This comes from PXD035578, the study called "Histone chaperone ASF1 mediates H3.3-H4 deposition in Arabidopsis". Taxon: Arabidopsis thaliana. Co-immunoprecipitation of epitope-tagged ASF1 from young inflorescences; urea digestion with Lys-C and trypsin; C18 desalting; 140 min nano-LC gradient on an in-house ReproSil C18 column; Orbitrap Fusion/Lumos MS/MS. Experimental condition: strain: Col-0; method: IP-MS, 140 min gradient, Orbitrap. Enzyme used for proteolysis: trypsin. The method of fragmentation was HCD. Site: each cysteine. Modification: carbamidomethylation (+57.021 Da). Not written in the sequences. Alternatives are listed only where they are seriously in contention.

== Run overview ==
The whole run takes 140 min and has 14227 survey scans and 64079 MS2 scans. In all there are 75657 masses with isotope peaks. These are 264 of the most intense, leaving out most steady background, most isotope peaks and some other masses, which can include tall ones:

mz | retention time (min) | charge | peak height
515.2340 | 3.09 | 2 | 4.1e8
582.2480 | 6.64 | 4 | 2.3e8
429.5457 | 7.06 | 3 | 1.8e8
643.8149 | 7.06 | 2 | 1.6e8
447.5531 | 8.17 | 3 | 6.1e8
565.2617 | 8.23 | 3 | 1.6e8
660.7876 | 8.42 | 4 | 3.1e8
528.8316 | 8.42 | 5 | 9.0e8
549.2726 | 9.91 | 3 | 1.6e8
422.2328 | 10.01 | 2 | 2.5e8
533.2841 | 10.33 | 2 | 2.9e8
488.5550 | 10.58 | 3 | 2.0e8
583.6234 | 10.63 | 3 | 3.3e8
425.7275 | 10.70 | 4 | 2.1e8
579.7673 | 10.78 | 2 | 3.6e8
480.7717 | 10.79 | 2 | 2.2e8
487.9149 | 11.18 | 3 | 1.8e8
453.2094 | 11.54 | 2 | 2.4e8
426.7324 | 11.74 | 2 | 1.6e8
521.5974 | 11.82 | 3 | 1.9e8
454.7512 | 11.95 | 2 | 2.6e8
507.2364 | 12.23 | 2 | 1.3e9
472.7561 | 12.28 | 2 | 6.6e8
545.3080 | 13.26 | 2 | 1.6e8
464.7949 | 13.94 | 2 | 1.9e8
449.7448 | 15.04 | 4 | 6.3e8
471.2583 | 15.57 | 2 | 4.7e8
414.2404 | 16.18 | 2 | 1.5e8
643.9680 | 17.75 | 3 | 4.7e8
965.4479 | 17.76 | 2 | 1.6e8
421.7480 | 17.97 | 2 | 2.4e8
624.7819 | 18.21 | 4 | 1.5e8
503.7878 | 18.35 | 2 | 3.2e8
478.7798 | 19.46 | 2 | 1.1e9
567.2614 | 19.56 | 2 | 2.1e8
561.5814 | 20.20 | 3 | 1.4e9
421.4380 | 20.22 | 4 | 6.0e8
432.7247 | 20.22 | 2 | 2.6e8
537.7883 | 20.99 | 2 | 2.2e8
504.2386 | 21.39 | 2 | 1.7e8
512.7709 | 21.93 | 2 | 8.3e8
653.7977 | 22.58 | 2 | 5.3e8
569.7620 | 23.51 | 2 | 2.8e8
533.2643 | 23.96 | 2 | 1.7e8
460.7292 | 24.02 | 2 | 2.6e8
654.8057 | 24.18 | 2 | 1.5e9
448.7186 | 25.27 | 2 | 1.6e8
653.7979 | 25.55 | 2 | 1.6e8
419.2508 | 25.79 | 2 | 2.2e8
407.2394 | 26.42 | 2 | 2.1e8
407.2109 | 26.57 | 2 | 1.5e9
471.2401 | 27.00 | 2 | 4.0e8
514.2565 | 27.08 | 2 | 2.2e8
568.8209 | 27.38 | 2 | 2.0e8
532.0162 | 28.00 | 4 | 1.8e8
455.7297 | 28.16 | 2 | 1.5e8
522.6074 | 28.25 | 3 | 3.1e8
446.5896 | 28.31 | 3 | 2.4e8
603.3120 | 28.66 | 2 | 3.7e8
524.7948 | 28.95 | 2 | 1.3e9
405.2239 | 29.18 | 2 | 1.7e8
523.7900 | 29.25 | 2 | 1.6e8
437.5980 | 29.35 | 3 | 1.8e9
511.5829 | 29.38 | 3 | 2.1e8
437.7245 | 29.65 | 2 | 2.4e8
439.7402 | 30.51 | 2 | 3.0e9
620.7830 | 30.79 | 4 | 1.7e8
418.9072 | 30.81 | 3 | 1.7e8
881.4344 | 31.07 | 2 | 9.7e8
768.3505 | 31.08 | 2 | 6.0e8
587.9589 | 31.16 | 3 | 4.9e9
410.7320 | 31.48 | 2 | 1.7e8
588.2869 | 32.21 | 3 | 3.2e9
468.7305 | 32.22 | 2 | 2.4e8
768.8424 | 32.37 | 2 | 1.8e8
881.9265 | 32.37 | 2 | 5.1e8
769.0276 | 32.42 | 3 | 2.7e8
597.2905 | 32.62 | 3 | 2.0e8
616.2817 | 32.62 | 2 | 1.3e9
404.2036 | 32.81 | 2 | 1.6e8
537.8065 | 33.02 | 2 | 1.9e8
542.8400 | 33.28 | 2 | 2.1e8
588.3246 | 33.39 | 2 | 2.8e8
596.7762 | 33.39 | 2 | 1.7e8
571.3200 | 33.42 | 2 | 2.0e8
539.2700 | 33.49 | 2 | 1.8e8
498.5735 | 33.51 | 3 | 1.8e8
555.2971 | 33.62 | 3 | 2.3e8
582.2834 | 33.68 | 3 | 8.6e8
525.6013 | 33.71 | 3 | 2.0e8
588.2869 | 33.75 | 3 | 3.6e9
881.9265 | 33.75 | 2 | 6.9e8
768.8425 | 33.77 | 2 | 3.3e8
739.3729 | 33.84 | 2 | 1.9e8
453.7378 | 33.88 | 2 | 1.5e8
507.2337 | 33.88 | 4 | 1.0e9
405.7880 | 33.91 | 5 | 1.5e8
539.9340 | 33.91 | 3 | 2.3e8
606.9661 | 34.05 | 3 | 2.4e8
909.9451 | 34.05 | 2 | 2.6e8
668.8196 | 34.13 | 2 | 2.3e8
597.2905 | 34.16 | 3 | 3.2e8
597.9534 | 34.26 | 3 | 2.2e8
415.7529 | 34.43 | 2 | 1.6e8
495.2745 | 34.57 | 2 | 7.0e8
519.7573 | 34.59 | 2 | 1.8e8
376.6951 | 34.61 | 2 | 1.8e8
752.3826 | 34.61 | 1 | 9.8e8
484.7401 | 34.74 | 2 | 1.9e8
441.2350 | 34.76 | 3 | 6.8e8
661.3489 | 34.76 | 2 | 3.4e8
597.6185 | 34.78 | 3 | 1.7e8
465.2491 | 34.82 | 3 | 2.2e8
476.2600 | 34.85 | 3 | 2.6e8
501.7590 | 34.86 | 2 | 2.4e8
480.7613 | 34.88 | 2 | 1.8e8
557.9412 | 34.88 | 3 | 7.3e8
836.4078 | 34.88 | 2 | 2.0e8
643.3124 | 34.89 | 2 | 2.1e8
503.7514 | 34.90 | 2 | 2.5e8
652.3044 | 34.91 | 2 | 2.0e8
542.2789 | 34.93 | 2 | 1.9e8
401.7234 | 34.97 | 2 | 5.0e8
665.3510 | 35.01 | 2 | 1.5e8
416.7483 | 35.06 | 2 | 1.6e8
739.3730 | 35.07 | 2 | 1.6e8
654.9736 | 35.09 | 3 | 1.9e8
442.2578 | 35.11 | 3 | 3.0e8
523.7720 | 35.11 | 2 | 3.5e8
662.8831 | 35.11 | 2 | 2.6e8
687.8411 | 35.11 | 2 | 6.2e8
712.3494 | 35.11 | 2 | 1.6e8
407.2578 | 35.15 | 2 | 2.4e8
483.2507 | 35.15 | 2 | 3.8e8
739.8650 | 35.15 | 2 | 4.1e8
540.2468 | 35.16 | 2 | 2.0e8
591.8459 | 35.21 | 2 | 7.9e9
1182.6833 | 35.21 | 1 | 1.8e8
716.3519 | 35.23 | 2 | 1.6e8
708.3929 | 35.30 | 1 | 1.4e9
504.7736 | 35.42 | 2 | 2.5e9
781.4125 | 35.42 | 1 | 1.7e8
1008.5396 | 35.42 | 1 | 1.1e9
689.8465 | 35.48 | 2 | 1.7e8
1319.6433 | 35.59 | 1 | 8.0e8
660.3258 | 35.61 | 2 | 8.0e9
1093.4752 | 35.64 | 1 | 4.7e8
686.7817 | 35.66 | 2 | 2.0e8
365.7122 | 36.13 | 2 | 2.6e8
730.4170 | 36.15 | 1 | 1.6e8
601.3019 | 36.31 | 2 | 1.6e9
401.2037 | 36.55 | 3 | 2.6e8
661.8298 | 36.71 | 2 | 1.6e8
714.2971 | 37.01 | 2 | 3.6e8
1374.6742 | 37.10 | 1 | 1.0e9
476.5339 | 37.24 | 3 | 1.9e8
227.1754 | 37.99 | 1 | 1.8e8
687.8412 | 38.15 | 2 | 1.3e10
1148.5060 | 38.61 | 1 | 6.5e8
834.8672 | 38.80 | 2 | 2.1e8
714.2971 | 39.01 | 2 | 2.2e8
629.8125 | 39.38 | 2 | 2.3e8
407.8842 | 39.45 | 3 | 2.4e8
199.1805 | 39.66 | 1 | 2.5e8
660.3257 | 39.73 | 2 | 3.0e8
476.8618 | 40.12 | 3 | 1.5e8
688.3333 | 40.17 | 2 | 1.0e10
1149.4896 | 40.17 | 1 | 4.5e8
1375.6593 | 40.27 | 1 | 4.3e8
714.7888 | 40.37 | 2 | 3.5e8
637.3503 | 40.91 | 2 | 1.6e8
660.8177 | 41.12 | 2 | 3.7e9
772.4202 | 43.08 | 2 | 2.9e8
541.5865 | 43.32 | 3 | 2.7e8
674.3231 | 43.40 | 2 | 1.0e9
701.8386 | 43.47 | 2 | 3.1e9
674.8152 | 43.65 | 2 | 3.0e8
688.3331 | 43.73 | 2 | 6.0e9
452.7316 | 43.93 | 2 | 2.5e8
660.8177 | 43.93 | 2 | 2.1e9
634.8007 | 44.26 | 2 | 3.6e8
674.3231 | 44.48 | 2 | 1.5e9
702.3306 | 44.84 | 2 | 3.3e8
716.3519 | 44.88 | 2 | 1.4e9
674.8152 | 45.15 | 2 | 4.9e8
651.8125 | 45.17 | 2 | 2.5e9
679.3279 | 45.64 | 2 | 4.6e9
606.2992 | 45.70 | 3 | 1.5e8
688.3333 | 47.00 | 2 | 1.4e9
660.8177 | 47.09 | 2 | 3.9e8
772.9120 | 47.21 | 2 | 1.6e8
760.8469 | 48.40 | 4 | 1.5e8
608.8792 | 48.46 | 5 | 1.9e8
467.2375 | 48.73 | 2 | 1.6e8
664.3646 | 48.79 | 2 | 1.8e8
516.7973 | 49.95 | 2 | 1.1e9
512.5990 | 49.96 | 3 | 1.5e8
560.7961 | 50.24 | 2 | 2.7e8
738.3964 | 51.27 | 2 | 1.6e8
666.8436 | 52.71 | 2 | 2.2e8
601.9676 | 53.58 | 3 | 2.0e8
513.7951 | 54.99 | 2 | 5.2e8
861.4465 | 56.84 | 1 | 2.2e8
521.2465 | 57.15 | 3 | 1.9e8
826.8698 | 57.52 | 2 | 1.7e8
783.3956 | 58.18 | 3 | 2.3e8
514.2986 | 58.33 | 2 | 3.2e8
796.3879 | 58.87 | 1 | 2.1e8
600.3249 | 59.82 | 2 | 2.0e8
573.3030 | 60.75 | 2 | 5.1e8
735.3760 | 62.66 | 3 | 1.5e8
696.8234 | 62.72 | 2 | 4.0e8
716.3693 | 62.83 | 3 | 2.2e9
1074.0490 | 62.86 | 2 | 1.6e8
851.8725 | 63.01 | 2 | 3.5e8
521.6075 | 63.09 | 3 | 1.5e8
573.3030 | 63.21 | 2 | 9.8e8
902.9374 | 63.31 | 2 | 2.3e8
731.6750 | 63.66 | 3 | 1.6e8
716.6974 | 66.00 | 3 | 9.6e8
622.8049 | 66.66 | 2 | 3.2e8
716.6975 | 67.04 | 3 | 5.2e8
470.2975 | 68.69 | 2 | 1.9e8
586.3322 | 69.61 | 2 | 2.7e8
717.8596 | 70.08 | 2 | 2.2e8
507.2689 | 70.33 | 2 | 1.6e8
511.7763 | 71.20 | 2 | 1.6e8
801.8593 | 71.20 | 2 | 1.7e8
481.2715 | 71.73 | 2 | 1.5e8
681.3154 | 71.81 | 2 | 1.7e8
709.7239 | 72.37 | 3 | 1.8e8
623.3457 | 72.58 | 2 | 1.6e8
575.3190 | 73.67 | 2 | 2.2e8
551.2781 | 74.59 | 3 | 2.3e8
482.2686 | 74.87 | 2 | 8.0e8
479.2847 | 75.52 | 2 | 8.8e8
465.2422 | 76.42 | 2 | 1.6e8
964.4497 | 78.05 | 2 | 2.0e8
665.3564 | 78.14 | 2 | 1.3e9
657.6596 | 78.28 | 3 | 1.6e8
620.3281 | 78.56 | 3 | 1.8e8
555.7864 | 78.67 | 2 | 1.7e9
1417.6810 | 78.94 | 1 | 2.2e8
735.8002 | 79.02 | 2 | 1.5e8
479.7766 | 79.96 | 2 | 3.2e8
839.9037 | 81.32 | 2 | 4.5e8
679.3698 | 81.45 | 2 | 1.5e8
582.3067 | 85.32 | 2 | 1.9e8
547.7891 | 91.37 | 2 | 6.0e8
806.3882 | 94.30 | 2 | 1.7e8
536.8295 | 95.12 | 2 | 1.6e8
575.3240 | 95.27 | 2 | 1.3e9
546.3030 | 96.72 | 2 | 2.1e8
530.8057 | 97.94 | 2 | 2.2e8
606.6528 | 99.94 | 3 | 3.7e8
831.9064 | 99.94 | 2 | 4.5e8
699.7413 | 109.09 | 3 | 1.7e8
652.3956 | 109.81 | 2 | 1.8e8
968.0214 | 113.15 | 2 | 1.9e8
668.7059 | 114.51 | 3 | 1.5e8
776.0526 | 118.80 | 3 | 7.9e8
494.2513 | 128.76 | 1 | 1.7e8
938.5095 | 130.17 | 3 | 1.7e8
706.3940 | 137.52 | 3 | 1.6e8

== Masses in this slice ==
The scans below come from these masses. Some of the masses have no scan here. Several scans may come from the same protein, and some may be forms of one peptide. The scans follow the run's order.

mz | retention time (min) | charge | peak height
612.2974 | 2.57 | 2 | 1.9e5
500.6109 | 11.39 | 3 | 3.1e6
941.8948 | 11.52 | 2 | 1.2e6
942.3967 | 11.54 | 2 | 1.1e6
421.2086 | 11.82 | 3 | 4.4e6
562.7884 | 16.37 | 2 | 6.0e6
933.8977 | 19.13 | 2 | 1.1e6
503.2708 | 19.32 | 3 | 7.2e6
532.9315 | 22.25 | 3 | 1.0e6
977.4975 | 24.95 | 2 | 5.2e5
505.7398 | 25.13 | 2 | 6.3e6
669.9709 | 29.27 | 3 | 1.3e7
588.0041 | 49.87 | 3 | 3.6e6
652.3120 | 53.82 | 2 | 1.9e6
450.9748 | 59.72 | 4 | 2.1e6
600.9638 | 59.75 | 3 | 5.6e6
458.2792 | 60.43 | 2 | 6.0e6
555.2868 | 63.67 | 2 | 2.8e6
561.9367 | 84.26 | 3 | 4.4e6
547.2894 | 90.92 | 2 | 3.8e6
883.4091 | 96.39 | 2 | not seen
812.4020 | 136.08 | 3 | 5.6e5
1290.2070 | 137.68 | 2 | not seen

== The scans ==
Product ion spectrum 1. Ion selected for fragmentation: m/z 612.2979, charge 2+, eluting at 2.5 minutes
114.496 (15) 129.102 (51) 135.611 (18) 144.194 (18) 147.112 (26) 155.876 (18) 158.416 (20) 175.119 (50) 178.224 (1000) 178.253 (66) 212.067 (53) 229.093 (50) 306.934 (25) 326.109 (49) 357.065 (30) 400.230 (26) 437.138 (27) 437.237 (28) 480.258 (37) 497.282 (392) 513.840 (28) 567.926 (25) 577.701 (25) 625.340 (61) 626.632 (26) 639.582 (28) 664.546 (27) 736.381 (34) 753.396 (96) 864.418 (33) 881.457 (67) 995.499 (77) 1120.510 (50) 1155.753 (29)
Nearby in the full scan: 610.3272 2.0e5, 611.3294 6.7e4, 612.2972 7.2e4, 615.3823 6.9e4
Assigned peaks:
175.12  y1+ +R
400.23  y3+ +PQ
497.28  y4+ +P
625.34  y5+ +Q
753.40  y6+ +Q
881.46  y7+ +Q
995.50  y8+ +N
229.09  b2+ +NN
480.26  y4-NH3+
212.07  b2-NH3+
326.11  b3-NH3+
Best candidate: NNNQQQPPQR
Conf.: 99%
Protein: Trihelix transcription factor DF1 (DF1, Q9C6K3)

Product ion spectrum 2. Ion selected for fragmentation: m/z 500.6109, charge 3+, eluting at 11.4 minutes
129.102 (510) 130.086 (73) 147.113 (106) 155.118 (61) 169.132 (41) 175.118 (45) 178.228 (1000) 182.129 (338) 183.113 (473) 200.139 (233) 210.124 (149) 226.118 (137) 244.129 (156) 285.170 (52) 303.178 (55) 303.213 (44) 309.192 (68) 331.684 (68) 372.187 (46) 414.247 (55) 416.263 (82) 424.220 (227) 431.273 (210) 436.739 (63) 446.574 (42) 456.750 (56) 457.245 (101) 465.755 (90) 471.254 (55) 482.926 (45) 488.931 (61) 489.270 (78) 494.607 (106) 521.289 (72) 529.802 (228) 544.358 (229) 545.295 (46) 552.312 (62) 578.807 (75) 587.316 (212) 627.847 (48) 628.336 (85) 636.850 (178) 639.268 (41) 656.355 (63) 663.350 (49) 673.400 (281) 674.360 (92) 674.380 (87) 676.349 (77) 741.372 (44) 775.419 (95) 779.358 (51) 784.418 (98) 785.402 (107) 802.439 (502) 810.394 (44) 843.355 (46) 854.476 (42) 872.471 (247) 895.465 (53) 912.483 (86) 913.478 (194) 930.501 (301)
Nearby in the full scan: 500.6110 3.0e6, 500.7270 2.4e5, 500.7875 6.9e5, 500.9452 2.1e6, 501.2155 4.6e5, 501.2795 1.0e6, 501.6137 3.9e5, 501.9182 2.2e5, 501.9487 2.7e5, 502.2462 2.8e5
Assigned peaks:
147.11  y1+ +K
303.21  y2+ +R
431.27  y3+ +Q
544.36  y4+ +L
673.40  y5+ +E
802.44  y6+ +E
930.50  y7+ +Q
465.76  y7++
529.80  y8++ +K
587.32  y9++ +D
636.85  y10++ +V
129.10  y1-H2O+
130.09  y1-NH3+
414.25  y3-NH3+
912.48  y7-H2O+
913.48  y7-NH3+
456.75  y7-H2O++
457.25  y7-NH3++
521.29  y8-NH3++
578.81  y9-NH3++
627.85  y10-H2O++
628.34  y10-NH3++
210.12  b2-H2O+
309.19  b3-H2O+
424.22  b4-H2O+
552.31  b5-H2O+
810.39  b7-NH3+
200.14  a2+
494.61  prec-H2O+++
244.13  int(DK)
372.19  int(DKQ)
471.25  int(VDKQ)
Best candidate: QVVDKQEELQRK
Conf.: 99%
Protein: Trihelix transcription factor DF1 (DF1, Q9C6K3)

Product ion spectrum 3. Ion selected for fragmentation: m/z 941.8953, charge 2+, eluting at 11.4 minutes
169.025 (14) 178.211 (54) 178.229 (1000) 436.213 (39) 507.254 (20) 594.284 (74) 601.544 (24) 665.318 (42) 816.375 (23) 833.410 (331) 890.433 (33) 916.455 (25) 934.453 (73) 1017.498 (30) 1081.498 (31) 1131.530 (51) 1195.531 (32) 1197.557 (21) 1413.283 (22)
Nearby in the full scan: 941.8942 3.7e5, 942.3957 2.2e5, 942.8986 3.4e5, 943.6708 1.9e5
Assigned peaks:
436.21  y4+
507.25  y5+ +A
594.28  y6+ +S
665.32  y7+ +A
833.41  y9+ +PA
934.45  y10+ +T
1081.50  y11+ +M[Oxidation]
1195.53  y12+ +N
816.38  y9-NH3+
916.46  y10-H2O+
1017.50  y11-CH4SO+
1131.53  y12-CH4SO+
Best candidate: TDNGGDQNM[Oxidation]TPAASASSSR
Conf.: 90%
Protein: Trihelix transcription factor DF1 (DF1, Q9C6K3)

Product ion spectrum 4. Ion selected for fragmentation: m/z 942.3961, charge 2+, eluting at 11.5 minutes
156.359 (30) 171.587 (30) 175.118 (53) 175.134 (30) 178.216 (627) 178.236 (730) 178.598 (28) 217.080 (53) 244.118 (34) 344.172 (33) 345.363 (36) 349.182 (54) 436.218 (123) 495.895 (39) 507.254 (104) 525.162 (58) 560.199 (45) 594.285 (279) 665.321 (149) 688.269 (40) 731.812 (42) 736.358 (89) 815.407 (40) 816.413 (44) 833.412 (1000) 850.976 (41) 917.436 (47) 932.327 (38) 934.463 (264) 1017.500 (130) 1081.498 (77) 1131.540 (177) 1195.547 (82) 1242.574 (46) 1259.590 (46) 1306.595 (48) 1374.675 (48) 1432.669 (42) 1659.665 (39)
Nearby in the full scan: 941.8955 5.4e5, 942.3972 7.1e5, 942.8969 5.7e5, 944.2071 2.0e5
Assigned peaks:
175.12  y1+ +R
349.18  y3+ +SS
436.22  y4+ +S
507.25  y5+ +A
594.29  y6+ +S
665.32  y7+ +A
736.36  y8+ +A
833.41  y9+ +P
934.46  y10+ +T
1081.50  y11+ +M[Oxidation]
1195.55  y12+ +N
217.08  b2+ +TD
560.20  b6+
815.41  y9-H2O+
917.44  y10-NH3+
1017.50  y11-CH4SO+
1131.54  y12-CH4SO+
816.41  y9-H2O+ isotope
Best candidate: TDNGGDQNM[Oxidation]TPAASASSSR via the M+1 peak
Conf.: 99%
Protein: Trihelix transcription factor DF1 (DF1, Q9C6K3)

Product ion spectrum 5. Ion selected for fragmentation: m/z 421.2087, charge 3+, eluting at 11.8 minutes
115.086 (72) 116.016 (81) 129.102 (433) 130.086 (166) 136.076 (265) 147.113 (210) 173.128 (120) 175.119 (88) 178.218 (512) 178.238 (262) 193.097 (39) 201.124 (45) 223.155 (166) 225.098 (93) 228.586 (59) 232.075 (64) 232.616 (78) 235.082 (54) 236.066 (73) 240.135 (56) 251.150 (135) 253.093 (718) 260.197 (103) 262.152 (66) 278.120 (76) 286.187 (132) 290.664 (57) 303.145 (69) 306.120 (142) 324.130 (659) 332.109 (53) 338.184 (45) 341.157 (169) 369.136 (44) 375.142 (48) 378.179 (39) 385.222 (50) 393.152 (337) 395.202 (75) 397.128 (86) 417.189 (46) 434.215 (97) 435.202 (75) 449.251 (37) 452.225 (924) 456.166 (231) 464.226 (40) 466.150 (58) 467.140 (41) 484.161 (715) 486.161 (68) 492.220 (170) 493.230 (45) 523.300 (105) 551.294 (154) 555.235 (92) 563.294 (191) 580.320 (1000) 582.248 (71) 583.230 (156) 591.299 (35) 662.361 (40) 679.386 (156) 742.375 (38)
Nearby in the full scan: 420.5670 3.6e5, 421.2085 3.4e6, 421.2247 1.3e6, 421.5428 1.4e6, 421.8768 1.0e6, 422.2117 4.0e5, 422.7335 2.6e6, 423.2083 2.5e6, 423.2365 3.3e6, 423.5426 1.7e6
Assigned peaks: none made
Best candidate: no reliable match

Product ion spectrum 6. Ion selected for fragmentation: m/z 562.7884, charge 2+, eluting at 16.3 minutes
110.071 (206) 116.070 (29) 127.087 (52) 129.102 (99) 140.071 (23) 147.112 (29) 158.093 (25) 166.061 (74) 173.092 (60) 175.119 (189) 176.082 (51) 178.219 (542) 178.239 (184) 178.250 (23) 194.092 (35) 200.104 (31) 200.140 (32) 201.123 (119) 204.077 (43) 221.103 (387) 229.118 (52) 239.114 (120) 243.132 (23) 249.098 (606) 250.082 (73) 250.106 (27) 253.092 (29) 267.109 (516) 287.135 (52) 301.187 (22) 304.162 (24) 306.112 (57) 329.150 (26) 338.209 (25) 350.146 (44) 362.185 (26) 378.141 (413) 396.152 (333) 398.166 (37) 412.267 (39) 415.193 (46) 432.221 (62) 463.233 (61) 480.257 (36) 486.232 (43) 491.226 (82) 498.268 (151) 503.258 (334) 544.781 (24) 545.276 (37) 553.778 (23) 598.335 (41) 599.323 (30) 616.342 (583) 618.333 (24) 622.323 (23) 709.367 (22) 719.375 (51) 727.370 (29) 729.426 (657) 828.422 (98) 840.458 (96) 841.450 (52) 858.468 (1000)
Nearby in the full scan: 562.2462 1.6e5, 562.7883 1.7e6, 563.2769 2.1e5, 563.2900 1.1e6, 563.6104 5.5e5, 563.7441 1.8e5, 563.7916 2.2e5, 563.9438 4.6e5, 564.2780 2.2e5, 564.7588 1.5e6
Assigned peaks:
175.12  y1+ +R
304.16  y2+ +E
432.22  y3+ +Q
503.26  y4+ +A
616.34  y5+ +L
729.43  y6+ +I
858.47  y7+ +E
498.27  y8++ +H
267.11  b2+ +EH
396.15  b3+ +E
622.32  b5+ +IL
158.09  y1-NH3+
287.14  y2-NH3+
415.19  y3-NH3+
486.23  y4-NH3+
598.34  y5-H2O+
840.46  y7-H2O+
841.45  y7-NH3+
249.10  b2-H2O+
378.14  b3-H2O+
491.23  b4-H2O+
239.11  a2+
553.78  prec-H2O++
200.10  int(AQ)
243.13  int(EI)
110.07  H immonium
Best candidate: EHEILAQER
Conf.: 99%
Protein: Trihelix transcription factor DF1 (DF1, Q9C6K3)

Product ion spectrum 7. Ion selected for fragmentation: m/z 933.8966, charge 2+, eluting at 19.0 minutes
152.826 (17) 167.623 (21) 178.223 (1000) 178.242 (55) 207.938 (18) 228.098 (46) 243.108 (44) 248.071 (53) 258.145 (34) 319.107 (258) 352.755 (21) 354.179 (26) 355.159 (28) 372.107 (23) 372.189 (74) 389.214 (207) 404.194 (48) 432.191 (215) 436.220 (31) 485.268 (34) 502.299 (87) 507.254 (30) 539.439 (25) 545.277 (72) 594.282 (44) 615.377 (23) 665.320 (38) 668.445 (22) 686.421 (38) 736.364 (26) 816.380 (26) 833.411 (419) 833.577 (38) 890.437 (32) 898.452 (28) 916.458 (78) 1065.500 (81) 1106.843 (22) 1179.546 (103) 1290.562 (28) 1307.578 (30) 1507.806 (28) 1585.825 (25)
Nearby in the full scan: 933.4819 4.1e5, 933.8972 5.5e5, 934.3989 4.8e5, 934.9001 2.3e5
Against scan 3, this peptide measures about 16.00 Da lighter. Shared peaks include that scan's y4+, y5+, y6+, y7+ and y9+. Shifted by that mass: that scan's y11+ to 1065.50, y12+ to 1179.55.
Assigned peaks:
436.22  y4+
507.25  y5+ +A
594.28  y6+ +S
665.32  y7+ +A
736.36  y8+ +A
833.41  y9+ +P
1065.50  y11+ +MT
1179.55  y12+ +N
1307.58  y13+ +Q
816.38  y9-NH3+
916.46  y10-H2O+
1290.56  y13-NH3+
Best candidate: TDNGGDQNMTPAASASSSR
Conf.: 99%
Protein: Trihelix transcription factor DF1 (DF1, Q9C6K3)

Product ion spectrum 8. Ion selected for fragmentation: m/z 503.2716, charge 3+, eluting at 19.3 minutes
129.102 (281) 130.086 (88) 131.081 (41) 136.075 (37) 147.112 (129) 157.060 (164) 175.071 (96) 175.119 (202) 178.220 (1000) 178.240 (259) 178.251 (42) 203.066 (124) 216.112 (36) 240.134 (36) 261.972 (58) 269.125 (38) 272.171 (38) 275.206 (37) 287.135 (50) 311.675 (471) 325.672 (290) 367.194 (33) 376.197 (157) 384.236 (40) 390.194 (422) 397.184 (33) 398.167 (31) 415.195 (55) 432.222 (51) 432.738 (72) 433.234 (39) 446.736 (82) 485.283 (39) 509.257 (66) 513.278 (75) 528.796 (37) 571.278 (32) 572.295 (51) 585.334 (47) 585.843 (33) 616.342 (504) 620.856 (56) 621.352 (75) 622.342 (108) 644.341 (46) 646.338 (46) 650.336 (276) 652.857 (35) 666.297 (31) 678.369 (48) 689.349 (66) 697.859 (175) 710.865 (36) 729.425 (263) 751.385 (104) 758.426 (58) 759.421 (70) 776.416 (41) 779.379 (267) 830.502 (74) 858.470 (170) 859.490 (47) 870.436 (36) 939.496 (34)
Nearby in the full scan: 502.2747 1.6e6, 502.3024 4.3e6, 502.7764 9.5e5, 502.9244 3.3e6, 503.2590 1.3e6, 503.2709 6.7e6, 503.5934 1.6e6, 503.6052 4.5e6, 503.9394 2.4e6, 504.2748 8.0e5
Relative to scan 6, this peptide measures about 383.23 Da heavier. The peaks in common include that scan's y1+, y3+, y5+, y6+ and y7+. Moved by the same mass: scan 6's b2+ to 650.34 (b5+ here), b3+ to 779.38 (b6+ here).
Assigned peaks:
175.12  y1+ +R
432.22  y3+ +QE
616.34  y5+ +LA
729.43  y6+ +I
858.47  y7+ +E
697.86  y11++
384.24  b3+ +INR
513.28  b4+ +E
650.34  b5+ +H
325.67  b5++
779.38  b6+ +E
390.19  b6++
446.74  b7++ +I
287.14  y2-NH3+
415.20  y3-NH3+
689.35  y11-NH3++
485.28  a4+
622.34  a5+
751.39  a6+
Best candidate: INREHEILAQER
Conf.: 99%
Protein: Trihelix transcription factor DF1 (DF1, Q9C6K3)

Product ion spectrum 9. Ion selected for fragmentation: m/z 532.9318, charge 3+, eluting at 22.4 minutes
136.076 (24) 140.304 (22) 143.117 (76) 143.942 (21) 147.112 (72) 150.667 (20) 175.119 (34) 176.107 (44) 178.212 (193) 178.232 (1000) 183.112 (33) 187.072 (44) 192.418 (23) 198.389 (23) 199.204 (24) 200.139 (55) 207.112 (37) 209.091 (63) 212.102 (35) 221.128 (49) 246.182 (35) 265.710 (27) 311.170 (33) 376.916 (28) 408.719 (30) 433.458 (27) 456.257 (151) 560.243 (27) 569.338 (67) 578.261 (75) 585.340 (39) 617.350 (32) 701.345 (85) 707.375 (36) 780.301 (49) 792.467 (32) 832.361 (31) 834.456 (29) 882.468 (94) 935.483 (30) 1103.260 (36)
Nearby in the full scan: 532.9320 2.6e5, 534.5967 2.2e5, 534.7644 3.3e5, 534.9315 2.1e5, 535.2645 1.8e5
Assigned peaks:
147.11  y1+ +K
578.26  y5+
456.26  b4+
569.34  b5+ +I
882.47  b8+ +PTD
Best candidate: RIADIPTDHPSCSK
Conf.: 85%
Protein: FHA domain-containing protein DDL (DDL, Q8W4D8)

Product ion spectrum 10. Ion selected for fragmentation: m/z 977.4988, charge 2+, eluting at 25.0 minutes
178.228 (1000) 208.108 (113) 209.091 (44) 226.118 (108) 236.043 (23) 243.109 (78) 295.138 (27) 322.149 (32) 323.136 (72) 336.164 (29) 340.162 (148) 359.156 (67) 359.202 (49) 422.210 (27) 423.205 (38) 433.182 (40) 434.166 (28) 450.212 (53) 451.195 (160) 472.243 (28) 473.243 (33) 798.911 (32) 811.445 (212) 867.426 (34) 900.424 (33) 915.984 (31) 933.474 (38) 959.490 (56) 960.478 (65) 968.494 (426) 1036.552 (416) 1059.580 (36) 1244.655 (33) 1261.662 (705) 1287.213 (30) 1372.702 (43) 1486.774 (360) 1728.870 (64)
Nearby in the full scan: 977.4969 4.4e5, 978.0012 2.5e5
Assigned peaks:
359.20  y3+ +RPS
811.45  y7+
1036.55  y9+ +PQ
1261.66  y11+ +PQ
1486.77  y13+ +PQ
1728.87  y15+ +NQ
226.12  b2+ +QP
340.16  b3+ +N
1372.70  y12-NH3+
798.91  y14-H2O++
208.11  b2-H2O+
209.09  b2-NH3+
322.15  b3-H2O+
323.14  b3-NH3+
450.21  b4-H2O+
451.20  b4-NH3+
900.42  b8-H2O+
968.49  prec-H2O++
243.11  int(NQ)
Best candidate: QPNQPQPQPQPQQVRPS
Conf.: 90%
Protein: Trihelix transcription factor DF1 (DF1, Q9C6K3)

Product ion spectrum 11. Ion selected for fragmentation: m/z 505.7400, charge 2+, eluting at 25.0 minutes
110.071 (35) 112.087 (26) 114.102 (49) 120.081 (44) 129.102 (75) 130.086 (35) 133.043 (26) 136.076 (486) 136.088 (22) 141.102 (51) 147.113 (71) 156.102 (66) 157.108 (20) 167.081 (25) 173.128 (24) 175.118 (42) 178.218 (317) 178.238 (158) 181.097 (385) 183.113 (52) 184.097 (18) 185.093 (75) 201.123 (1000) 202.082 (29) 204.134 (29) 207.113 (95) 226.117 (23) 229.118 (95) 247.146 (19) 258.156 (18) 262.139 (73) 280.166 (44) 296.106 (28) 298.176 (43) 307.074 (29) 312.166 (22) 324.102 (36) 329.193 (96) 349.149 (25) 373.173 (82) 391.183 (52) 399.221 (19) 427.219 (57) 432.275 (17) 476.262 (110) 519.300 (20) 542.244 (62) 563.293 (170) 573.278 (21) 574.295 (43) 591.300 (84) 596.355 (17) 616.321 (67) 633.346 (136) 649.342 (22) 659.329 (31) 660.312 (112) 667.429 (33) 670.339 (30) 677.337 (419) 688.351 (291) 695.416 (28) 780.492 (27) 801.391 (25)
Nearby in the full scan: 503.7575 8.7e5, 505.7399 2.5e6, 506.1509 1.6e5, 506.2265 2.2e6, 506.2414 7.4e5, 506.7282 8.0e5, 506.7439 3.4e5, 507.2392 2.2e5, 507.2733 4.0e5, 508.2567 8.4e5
Assigned peaks: none made
Best candidate: no reliable match

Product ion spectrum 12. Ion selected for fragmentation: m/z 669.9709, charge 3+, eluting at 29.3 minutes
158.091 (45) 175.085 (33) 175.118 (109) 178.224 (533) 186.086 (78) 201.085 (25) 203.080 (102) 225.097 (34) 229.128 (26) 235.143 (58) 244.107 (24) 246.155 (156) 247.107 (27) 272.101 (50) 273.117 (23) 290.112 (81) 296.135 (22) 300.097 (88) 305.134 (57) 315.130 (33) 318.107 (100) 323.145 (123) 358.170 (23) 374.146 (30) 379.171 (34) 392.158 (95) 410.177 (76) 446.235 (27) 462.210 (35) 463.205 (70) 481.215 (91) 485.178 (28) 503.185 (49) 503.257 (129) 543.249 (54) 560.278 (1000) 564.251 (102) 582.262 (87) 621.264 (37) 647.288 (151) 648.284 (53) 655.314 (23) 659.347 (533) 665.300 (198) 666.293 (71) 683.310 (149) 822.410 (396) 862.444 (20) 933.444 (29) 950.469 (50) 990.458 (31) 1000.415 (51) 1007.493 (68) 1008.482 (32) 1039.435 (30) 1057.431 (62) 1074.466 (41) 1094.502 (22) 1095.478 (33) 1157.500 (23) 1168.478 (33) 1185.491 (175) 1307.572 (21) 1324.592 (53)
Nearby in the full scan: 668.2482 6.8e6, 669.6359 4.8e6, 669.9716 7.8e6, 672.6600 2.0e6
Assigned peaks: none made
Best candidate: unidentified

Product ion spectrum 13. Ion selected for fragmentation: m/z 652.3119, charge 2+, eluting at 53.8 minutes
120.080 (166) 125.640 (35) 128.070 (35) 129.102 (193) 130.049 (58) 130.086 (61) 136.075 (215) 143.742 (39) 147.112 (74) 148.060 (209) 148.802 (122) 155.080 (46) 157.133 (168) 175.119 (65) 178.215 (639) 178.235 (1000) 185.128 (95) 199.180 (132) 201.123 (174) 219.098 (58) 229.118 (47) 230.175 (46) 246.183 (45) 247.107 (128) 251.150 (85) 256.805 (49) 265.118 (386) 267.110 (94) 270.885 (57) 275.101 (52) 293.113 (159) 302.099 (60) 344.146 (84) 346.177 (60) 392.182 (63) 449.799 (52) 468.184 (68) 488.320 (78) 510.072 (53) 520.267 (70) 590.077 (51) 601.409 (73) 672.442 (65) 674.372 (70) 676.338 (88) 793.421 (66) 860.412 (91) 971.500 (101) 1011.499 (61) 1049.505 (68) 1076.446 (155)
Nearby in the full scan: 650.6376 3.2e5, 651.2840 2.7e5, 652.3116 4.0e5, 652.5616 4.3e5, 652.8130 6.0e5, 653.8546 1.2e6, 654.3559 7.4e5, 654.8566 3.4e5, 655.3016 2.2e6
Assigned peaks:
148.06  y1+ +E
219.10  y2+ +A
293.11  b2+ +EY
392.18  b3+ +V
130.05  y1-H2O+
275.10  b2-H2O+
265.12  a2+
468.18  int(HENS)
136.08  Y immonium
Best candidate: EYVLLHENSAE
Conf.: 55%
Protein: FHA domain-containing protein DDL (DDL, Q8W4D8), if the peptide is right

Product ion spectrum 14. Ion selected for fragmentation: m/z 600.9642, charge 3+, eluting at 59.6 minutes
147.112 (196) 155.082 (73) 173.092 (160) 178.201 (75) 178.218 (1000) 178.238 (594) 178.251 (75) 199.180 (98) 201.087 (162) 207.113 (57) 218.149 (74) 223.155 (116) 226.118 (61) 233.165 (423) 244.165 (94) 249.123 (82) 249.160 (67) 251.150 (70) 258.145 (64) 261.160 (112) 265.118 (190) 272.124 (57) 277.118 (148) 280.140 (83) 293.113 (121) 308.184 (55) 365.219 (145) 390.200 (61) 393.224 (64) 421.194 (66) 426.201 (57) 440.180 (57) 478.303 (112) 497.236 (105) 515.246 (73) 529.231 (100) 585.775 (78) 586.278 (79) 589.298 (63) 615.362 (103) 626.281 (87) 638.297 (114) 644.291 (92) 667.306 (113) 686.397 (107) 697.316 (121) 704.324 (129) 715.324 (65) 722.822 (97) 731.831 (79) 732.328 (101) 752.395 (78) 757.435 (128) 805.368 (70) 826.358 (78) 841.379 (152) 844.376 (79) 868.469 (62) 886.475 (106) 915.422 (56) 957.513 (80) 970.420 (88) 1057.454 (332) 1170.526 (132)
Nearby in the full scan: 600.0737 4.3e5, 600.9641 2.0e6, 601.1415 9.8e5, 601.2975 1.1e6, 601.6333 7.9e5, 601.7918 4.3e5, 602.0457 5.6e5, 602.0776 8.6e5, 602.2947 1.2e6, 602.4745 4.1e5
Assigned peaks:
147.11  y1+ +K
218.15  y2+ +A
365.22  y3+ +F
478.30  y4+ +I
615.36  y5+ +H
308.18  y5++
686.40  y6+ +A
757.44  y7+ +A
886.48  y8+ +E
957.51  y9+ +A
201.09  b2+ +EA
515.25  b5+ +DKA
644.29  b6+ +E
715.32  b7+ +A
844.38  b8+ +E
868.47  y8-H2O+
426.20  b4-H2O+
497.24  b5-H2O+
249.12  b5-H2O++
626.28  b6-H2O+
697.32  b7-H2O+
826.36  b8-H2O+
173.09  a2+
272.12  int(AEA)
280.14  int(AAH)
393.22  int(AAHI)
Best candidate: EADKAEAEAEAAHIFAK
Conf.: 99%
Protein: Telomere repeat-binding factor 3 (TRB3, Q9M2X3)

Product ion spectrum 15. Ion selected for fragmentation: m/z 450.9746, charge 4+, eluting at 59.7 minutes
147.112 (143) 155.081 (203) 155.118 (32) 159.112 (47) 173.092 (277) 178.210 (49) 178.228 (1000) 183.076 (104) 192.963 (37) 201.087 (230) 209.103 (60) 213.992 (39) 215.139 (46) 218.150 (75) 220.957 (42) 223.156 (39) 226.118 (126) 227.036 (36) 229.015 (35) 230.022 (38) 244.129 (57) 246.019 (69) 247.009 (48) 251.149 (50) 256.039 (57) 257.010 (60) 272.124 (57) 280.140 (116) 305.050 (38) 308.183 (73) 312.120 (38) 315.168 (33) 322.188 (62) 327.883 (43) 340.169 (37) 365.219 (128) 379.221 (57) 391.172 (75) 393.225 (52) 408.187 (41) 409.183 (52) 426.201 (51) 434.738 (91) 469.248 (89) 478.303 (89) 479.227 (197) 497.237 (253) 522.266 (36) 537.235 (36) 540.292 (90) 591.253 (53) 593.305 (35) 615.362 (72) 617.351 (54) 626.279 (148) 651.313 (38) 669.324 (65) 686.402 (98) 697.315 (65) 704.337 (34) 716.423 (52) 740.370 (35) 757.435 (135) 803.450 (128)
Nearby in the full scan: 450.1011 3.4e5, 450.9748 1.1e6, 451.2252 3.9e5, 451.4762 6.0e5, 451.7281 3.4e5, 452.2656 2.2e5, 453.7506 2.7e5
The same neutral mass as scan 14, at another charge and at about the same time. The peaks in common include that scan's y1+, y2+, y3+, y4+, y5+, y5++, y6+ and y7+.
Assigned peaks:
147.11  y1+ +K
218.15  y2+ +A
365.22  y3+ +F
478.30  y4+ +I
615.36  y5+ +H
308.18  y5++
686.40  y6+ +A
757.44  y7+ +A
379.22  y7++
201.09  b2+ +EA
434.74  y8-H2O++
183.08  b2-H2O+
426.20  b4-H2O+
497.24  b5-H2O+
626.28  b6-H2O+
697.32  b7-H2O+
173.09  a2+
272.12  int(AEA)
280.14  int(AAH)
315.17  int(ADK)
322.19  int(AHI)
393.23  int(AAHI)
409.18  int(EAAH)
Best candidate: EADKAEAEAEAAHIFAK
Conf.: 99%
Protein: Telomere repeat-binding factor 3 (TRB3, Q9M2X3)

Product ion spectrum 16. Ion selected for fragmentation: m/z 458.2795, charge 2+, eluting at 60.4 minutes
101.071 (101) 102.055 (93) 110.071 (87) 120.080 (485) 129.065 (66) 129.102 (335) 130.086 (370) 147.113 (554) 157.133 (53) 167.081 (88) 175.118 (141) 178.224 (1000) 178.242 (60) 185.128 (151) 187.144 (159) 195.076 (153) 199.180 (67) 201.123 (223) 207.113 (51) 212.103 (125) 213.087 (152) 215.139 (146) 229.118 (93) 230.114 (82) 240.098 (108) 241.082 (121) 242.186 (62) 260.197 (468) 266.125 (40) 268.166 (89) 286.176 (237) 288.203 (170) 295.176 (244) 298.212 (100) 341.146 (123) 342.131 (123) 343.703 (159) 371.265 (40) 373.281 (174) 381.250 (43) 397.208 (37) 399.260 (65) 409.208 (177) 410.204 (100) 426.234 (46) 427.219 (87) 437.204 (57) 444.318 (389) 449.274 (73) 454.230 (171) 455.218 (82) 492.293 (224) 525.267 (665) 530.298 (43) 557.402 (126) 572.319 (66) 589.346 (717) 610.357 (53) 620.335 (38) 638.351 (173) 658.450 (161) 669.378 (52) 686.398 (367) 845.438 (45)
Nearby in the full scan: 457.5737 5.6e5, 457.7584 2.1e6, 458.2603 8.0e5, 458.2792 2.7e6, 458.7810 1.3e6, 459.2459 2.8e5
Assigned peaks:
147.11  y1+ +K
260.20  y2+ +L
373.28  y3+ +L
444.32  y4+ +A
557.40  y5+ +L
658.45  y6+ +T
129.10  y1-H2O+
130.09  y1-NH3+
242.19  y2-H2O+
240.10  b2-H2O+
241.08  b2-NH3+
341.15  b3-H2O+
342.13  b3-NH3+
454.23  b4-H2O+
455.22  b4-NH3+
525.27  b5-H2O+
638.35  b6-H2O+
101.07  a1+
230.11  a2+
449.27  prec-H2O++
268.17  int(TLA-H2O)
286.18  int(TLA)
298.21  int(LAL)
399.26  int(TLAL)
102.06  E immonium
Best candidate: QETLALLK
Conf.: 99%
Protein: Trihelix transcription factor DF1 (DF1, Q9C6K3)

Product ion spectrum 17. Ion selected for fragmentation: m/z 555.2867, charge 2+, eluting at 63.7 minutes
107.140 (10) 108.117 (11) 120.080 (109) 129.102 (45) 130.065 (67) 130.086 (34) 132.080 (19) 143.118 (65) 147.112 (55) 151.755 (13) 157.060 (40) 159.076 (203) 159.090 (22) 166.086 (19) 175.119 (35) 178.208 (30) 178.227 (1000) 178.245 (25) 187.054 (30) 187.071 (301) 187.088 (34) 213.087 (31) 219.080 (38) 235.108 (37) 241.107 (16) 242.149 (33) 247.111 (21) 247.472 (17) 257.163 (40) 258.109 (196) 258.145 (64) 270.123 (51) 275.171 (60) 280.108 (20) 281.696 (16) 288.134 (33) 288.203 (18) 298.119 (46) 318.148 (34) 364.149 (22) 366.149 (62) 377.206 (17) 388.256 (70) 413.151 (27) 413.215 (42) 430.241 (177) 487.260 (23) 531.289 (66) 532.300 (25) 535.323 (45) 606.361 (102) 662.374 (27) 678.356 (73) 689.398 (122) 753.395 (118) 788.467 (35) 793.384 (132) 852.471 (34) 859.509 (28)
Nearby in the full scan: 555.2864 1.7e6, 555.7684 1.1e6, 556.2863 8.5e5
Assigned peaks:
147.11  y1+ +K
275.17  y2+ +Q
388.26  y3+ +L
535.32  y4+ +F
606.36  y5+ +A
753.40  y6+ +M[Oxidation]
377.21  y6++
852.47  y7+ +V
187.07  b2+ +DA
258.11  b3+ +A
129.10  y1-H2O+
130.09  y1-NH3+
257.16  y2-H2O+
258.15  y2-NH3+
689.40  y6-CH4SO+
788.47  y7-CH4SO+
859.51  y8-CH4SO+
159.08  a2+
242.15  int(AAV)
318.15  int(AVM[Oxidation])
366.15  int(M[Oxidation]AF)
120.08  F immonium
Best candidate: DAAVM[Oxidation]AFLQK
Conf.: 99%
Protein: Trihelix transcription factor DF1 (DF1, Q9C6K3)

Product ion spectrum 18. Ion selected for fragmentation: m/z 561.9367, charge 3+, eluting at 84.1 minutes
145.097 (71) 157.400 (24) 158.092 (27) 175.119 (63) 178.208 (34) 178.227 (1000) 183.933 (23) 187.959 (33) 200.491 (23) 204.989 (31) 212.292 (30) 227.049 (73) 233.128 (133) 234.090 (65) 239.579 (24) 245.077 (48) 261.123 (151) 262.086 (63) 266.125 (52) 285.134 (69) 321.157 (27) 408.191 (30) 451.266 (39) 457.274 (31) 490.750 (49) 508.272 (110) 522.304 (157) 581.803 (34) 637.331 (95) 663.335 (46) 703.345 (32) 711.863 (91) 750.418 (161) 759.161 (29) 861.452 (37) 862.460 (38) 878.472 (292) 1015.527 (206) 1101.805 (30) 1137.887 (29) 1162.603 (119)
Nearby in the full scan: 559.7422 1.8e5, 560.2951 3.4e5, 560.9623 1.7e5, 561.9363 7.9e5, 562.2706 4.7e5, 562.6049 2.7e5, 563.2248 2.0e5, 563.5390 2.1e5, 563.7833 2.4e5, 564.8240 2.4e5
Assigned peaks:
175.12  y1+ +R
451.27  y3+ +LY
522.30  y4+ +A
637.33  y5+ +D
750.42  y6+ +L
878.47  y7+ +Q
1015.53  y8+ +H
508.27  y8++
1162.60  y9+ +F
581.80  y9++
663.34  y10++ +Y
711.86  y11++ +P
262.09  b2+ +TC
158.09  y1-NH3+
321.16  y2-NH3+
861.45  y7-NH3+
703.35  y11-NH3++
234.09  a2+
233.13  int(PY-CO)
261.12  int(PY)
266.13  int(HQ)
285.13  int(FH)
408.19  int(PYF)
862.46  y7-NH3+ isotope
Best candidate: TCPYFHQLDALYR
Conf.: 99%
Protein: Trihelix transcription factor DF1 (DF1, Q9C6K3)

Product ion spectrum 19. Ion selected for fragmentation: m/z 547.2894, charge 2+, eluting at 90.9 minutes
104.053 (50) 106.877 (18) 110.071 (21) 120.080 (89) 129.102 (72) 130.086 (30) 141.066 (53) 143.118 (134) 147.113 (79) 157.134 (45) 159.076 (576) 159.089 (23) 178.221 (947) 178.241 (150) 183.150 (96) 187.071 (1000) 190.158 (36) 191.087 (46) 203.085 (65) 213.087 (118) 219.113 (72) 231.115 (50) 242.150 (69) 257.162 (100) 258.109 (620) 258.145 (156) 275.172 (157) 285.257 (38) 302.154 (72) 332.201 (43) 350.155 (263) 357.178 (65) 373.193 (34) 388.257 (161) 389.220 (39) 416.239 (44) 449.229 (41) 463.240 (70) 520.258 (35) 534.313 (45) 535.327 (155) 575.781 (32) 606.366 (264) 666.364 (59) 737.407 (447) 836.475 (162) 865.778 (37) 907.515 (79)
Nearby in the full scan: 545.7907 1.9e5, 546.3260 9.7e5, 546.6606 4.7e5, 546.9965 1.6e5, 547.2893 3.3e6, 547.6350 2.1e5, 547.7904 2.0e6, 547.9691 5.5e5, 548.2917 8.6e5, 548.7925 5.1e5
Compared with scan 17, this peptide measures about 15.99 Da lighter. The peaks in common include that scan's b2+, b3+, y1+, y2+, y3+, y4+ and y5+. Shifted by that mass: that scan's y6+ to 737.41, y7+ to 836.48.
Assigned peaks:
147.11  y1+ +K
275.17  y2+ +Q
388.26  y3+ +L
535.33  y4+ +F
606.37  y5+ +A
737.41  y6+ +M
836.48  y7+ +V
907.52  y8+ +A
187.07  b2+ +DA
258.11  b3+ +A
357.18  b4+ +V
129.10  y1-H2O+
130.09  y1-NH3+
257.16  y2-H2O+
258.15  y2-NH3+
159.08  a2+
203.09  int(MA)
219.11  int(AF)
231.12  int(VM)
242.15  int(LQ)
302.15  int(AVM)
332.20  int(AFL)
350.16  int(MAF)
373.19  int(AAVM)
389.22  int(FLQ)
463.24  int(MAFL)
104.05  M immonium
120.08  F immonium
Best candidate: DAAVMAFLQK
Conf.: 99%
Protein: Trihelix transcription factor DF1 (DF1, Q9C6K3)

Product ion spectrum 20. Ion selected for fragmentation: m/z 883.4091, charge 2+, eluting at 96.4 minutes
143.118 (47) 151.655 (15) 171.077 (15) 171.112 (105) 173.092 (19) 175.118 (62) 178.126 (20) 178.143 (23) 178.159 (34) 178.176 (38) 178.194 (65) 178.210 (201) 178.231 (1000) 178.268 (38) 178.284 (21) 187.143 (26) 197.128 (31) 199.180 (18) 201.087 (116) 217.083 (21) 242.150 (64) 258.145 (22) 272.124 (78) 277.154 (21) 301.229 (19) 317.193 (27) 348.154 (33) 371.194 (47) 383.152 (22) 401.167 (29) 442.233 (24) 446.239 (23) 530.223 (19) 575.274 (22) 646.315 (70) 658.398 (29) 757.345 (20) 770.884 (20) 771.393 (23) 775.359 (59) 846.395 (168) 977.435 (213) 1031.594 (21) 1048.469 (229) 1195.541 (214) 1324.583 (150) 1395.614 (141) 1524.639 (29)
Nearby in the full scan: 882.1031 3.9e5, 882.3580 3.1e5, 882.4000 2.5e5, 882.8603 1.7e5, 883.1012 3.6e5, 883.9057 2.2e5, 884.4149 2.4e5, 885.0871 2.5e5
Assigned peaks:
175.12  y1+ +R
317.19  y3+ +AA
446.24  y4+ +E
575.27  y5+ +E
646.32  y6+ +A
775.36  y7+ +E
846.40  y8+ +A
977.44  y9+ +M
1048.47  y10+ +A
1195.54  y11+ +F
1324.58  y12+ +E
1395.61  y13+ +A
171.11  b2+ +AV
242.15  b3+ +A
371.19  b4+ +E
442.23  b5+ +A
757.35  y7-H2O+
143.12  a2+
173.09  int(AE-CO)
201.09  int(AE)
272.12  int(AEA)
348.15  int(AEF)
401.17  int(AEAE)
Best candidate: AVAEAEFAMAEAEEAAR
Conf.: 99%
Protein: Telomere repeat-binding factor 3 (TRB3, Q9M2X3)

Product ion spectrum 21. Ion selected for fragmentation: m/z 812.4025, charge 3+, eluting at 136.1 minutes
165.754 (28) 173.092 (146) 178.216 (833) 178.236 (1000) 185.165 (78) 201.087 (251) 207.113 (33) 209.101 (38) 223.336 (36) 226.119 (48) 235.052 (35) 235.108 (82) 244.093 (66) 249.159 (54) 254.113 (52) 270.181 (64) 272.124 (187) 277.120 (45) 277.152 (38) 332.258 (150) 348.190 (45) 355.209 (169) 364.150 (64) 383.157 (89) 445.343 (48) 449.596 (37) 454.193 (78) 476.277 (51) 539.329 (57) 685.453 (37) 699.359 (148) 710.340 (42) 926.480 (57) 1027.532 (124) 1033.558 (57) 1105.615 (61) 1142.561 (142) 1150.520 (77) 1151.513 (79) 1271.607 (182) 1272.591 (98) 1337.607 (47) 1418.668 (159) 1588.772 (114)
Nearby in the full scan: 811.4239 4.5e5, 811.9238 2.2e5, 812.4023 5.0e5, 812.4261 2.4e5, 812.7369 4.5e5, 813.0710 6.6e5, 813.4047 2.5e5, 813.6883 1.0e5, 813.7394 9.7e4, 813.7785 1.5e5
Assigned peaks:
355.21  y3+ +HAK
539.33  y5+ +AI
699.36  y6+ +C
926.48  y8+ +NL
1027.53  y9+ +T
1142.56  y10+ +D
1271.61  y11+ +E
1418.67  y12+ +F
1588.77  y14+ +GL
201.09  b2+ +EA
272.12  b3+ +A
254.11  b3-H2O+
383.16  b4-H2O+
454.19  b5-H2O+
173.09  a2+
270.18  int(LVG)
348.19  int(AYL)
364.15  int(EAY)
Best candidate: EAAEAYLVGLFEDTNLCAIHAK
Conf.: 99%
Protein: Histone H3.3 (HTR4, P59169) (or a close relative)

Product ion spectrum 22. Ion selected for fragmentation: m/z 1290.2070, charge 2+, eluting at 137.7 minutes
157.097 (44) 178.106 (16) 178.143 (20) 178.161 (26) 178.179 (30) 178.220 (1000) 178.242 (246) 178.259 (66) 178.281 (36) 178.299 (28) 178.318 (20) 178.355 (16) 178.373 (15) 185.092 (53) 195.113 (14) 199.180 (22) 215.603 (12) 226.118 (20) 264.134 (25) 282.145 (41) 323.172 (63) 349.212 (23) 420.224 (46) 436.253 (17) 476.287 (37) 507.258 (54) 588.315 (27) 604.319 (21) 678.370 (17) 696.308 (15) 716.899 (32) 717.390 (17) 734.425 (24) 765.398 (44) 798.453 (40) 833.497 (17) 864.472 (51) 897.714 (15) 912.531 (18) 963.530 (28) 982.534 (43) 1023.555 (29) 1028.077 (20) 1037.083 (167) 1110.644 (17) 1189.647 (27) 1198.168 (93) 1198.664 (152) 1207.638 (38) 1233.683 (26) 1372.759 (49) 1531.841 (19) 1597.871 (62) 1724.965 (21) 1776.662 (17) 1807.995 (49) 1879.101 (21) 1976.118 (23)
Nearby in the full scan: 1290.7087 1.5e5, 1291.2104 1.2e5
Assigned peaks:
349.21  y3+ +TTK
678.37  y6+ +TLD
765.40  y7+ +S
864.47  y8+ +V
963.53  y9+ +V
1372.76  y13+
1597.87  y15+ +PQ
1808.00  y17+ +PL
1976.12  y19+ +PA
1037.08  y20++ +P
1198.17  y23++ +PPQ
185.09  b2+ +SP
282.15  b3+ +P
507.26  b5+ +PQ
604.32  b6+ +P
982.53  b10+
1207.64  b12+ +PQ
1028.08  y20-H2O++
264.13  b3-H2O+
1189.65  b12-H2O+
157.10  a2+
323.17  int(PPQ)
420.22  int(PPPQ)
436.25  int(PLPQ)
476.29  int(PPAPL)
588.32  int(PPQPPA)
1198.66  y23++ isotope
Best candidate: SPPPQPPAPLPQPIQAVVSTLDTTK
Conf.: 99%
Protein: Trihelix transcription factor DF1 (DF1, Q9C6K3)

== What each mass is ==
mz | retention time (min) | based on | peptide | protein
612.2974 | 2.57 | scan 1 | NNNQQQPPQR | DF1
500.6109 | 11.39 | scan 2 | QVVDKQEELQRK | DF1
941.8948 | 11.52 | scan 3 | TDNGGDQNM[Oxidation]TPAASASSSR | DF1
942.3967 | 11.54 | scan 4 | TDNGGDQNM[Oxidation]TPAASASSSR via the M+1 peak | DF1
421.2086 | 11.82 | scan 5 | not assigned | -
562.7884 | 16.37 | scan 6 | EHEILAQER | DF1
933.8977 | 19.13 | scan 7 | TDNGGDQNMTPAASASSSR | DF1
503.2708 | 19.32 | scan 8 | INREHEILAQER | DF1
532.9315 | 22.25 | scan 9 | RIADIPTDHPSCSK | DDL
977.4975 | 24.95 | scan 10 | QPNQPQPQPQPQQVRPS | DF1
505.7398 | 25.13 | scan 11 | not assigned | -
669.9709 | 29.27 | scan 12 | not assigned | -
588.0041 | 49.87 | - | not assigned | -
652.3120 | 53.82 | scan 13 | EYVLLHENSAE (uncertain) | DDL, if the peptide is right
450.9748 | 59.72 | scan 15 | EADKAEAEAEAAHIFAK | TRB3
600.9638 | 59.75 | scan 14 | EADKAEAEAEAAHIFAK | TRB3
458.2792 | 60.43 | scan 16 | QETLALLK | DF1
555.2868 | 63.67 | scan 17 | DAAVM[Oxidation]AFLQK | DF1
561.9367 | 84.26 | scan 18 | TCPYFHQLDALYR | DF1
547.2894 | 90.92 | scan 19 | DAAVMAFLQK | DF1
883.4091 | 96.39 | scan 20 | AVAEAEFAMAEAEEAAR | TRB3
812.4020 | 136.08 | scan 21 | EAAEAYLVGLFEDTNLCAIHAK | HTR4 (or a close relative)
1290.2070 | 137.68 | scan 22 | SPPPQPPAPLPQPIQAVVSTLDTTK | DF1

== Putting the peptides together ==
- Scans 1, 2, 3, 4, 6, 7, 8, 10, 16, 17, 18, 19 and 22: 10 peptides of Trihelix transcription factor DF1 (DF1, Q9C6K3). These scans cover residues 65-72, 264-275, 302-313, 320-329, 334-350, 355-408 and 484-496 of its 603 residues.
- Scans 14, 15 and 20: 2 peptides of Telomere repeat-binding factor 3 (TRB3, Q9M2X3). These scans cover residues 247-280 of its 295 residues.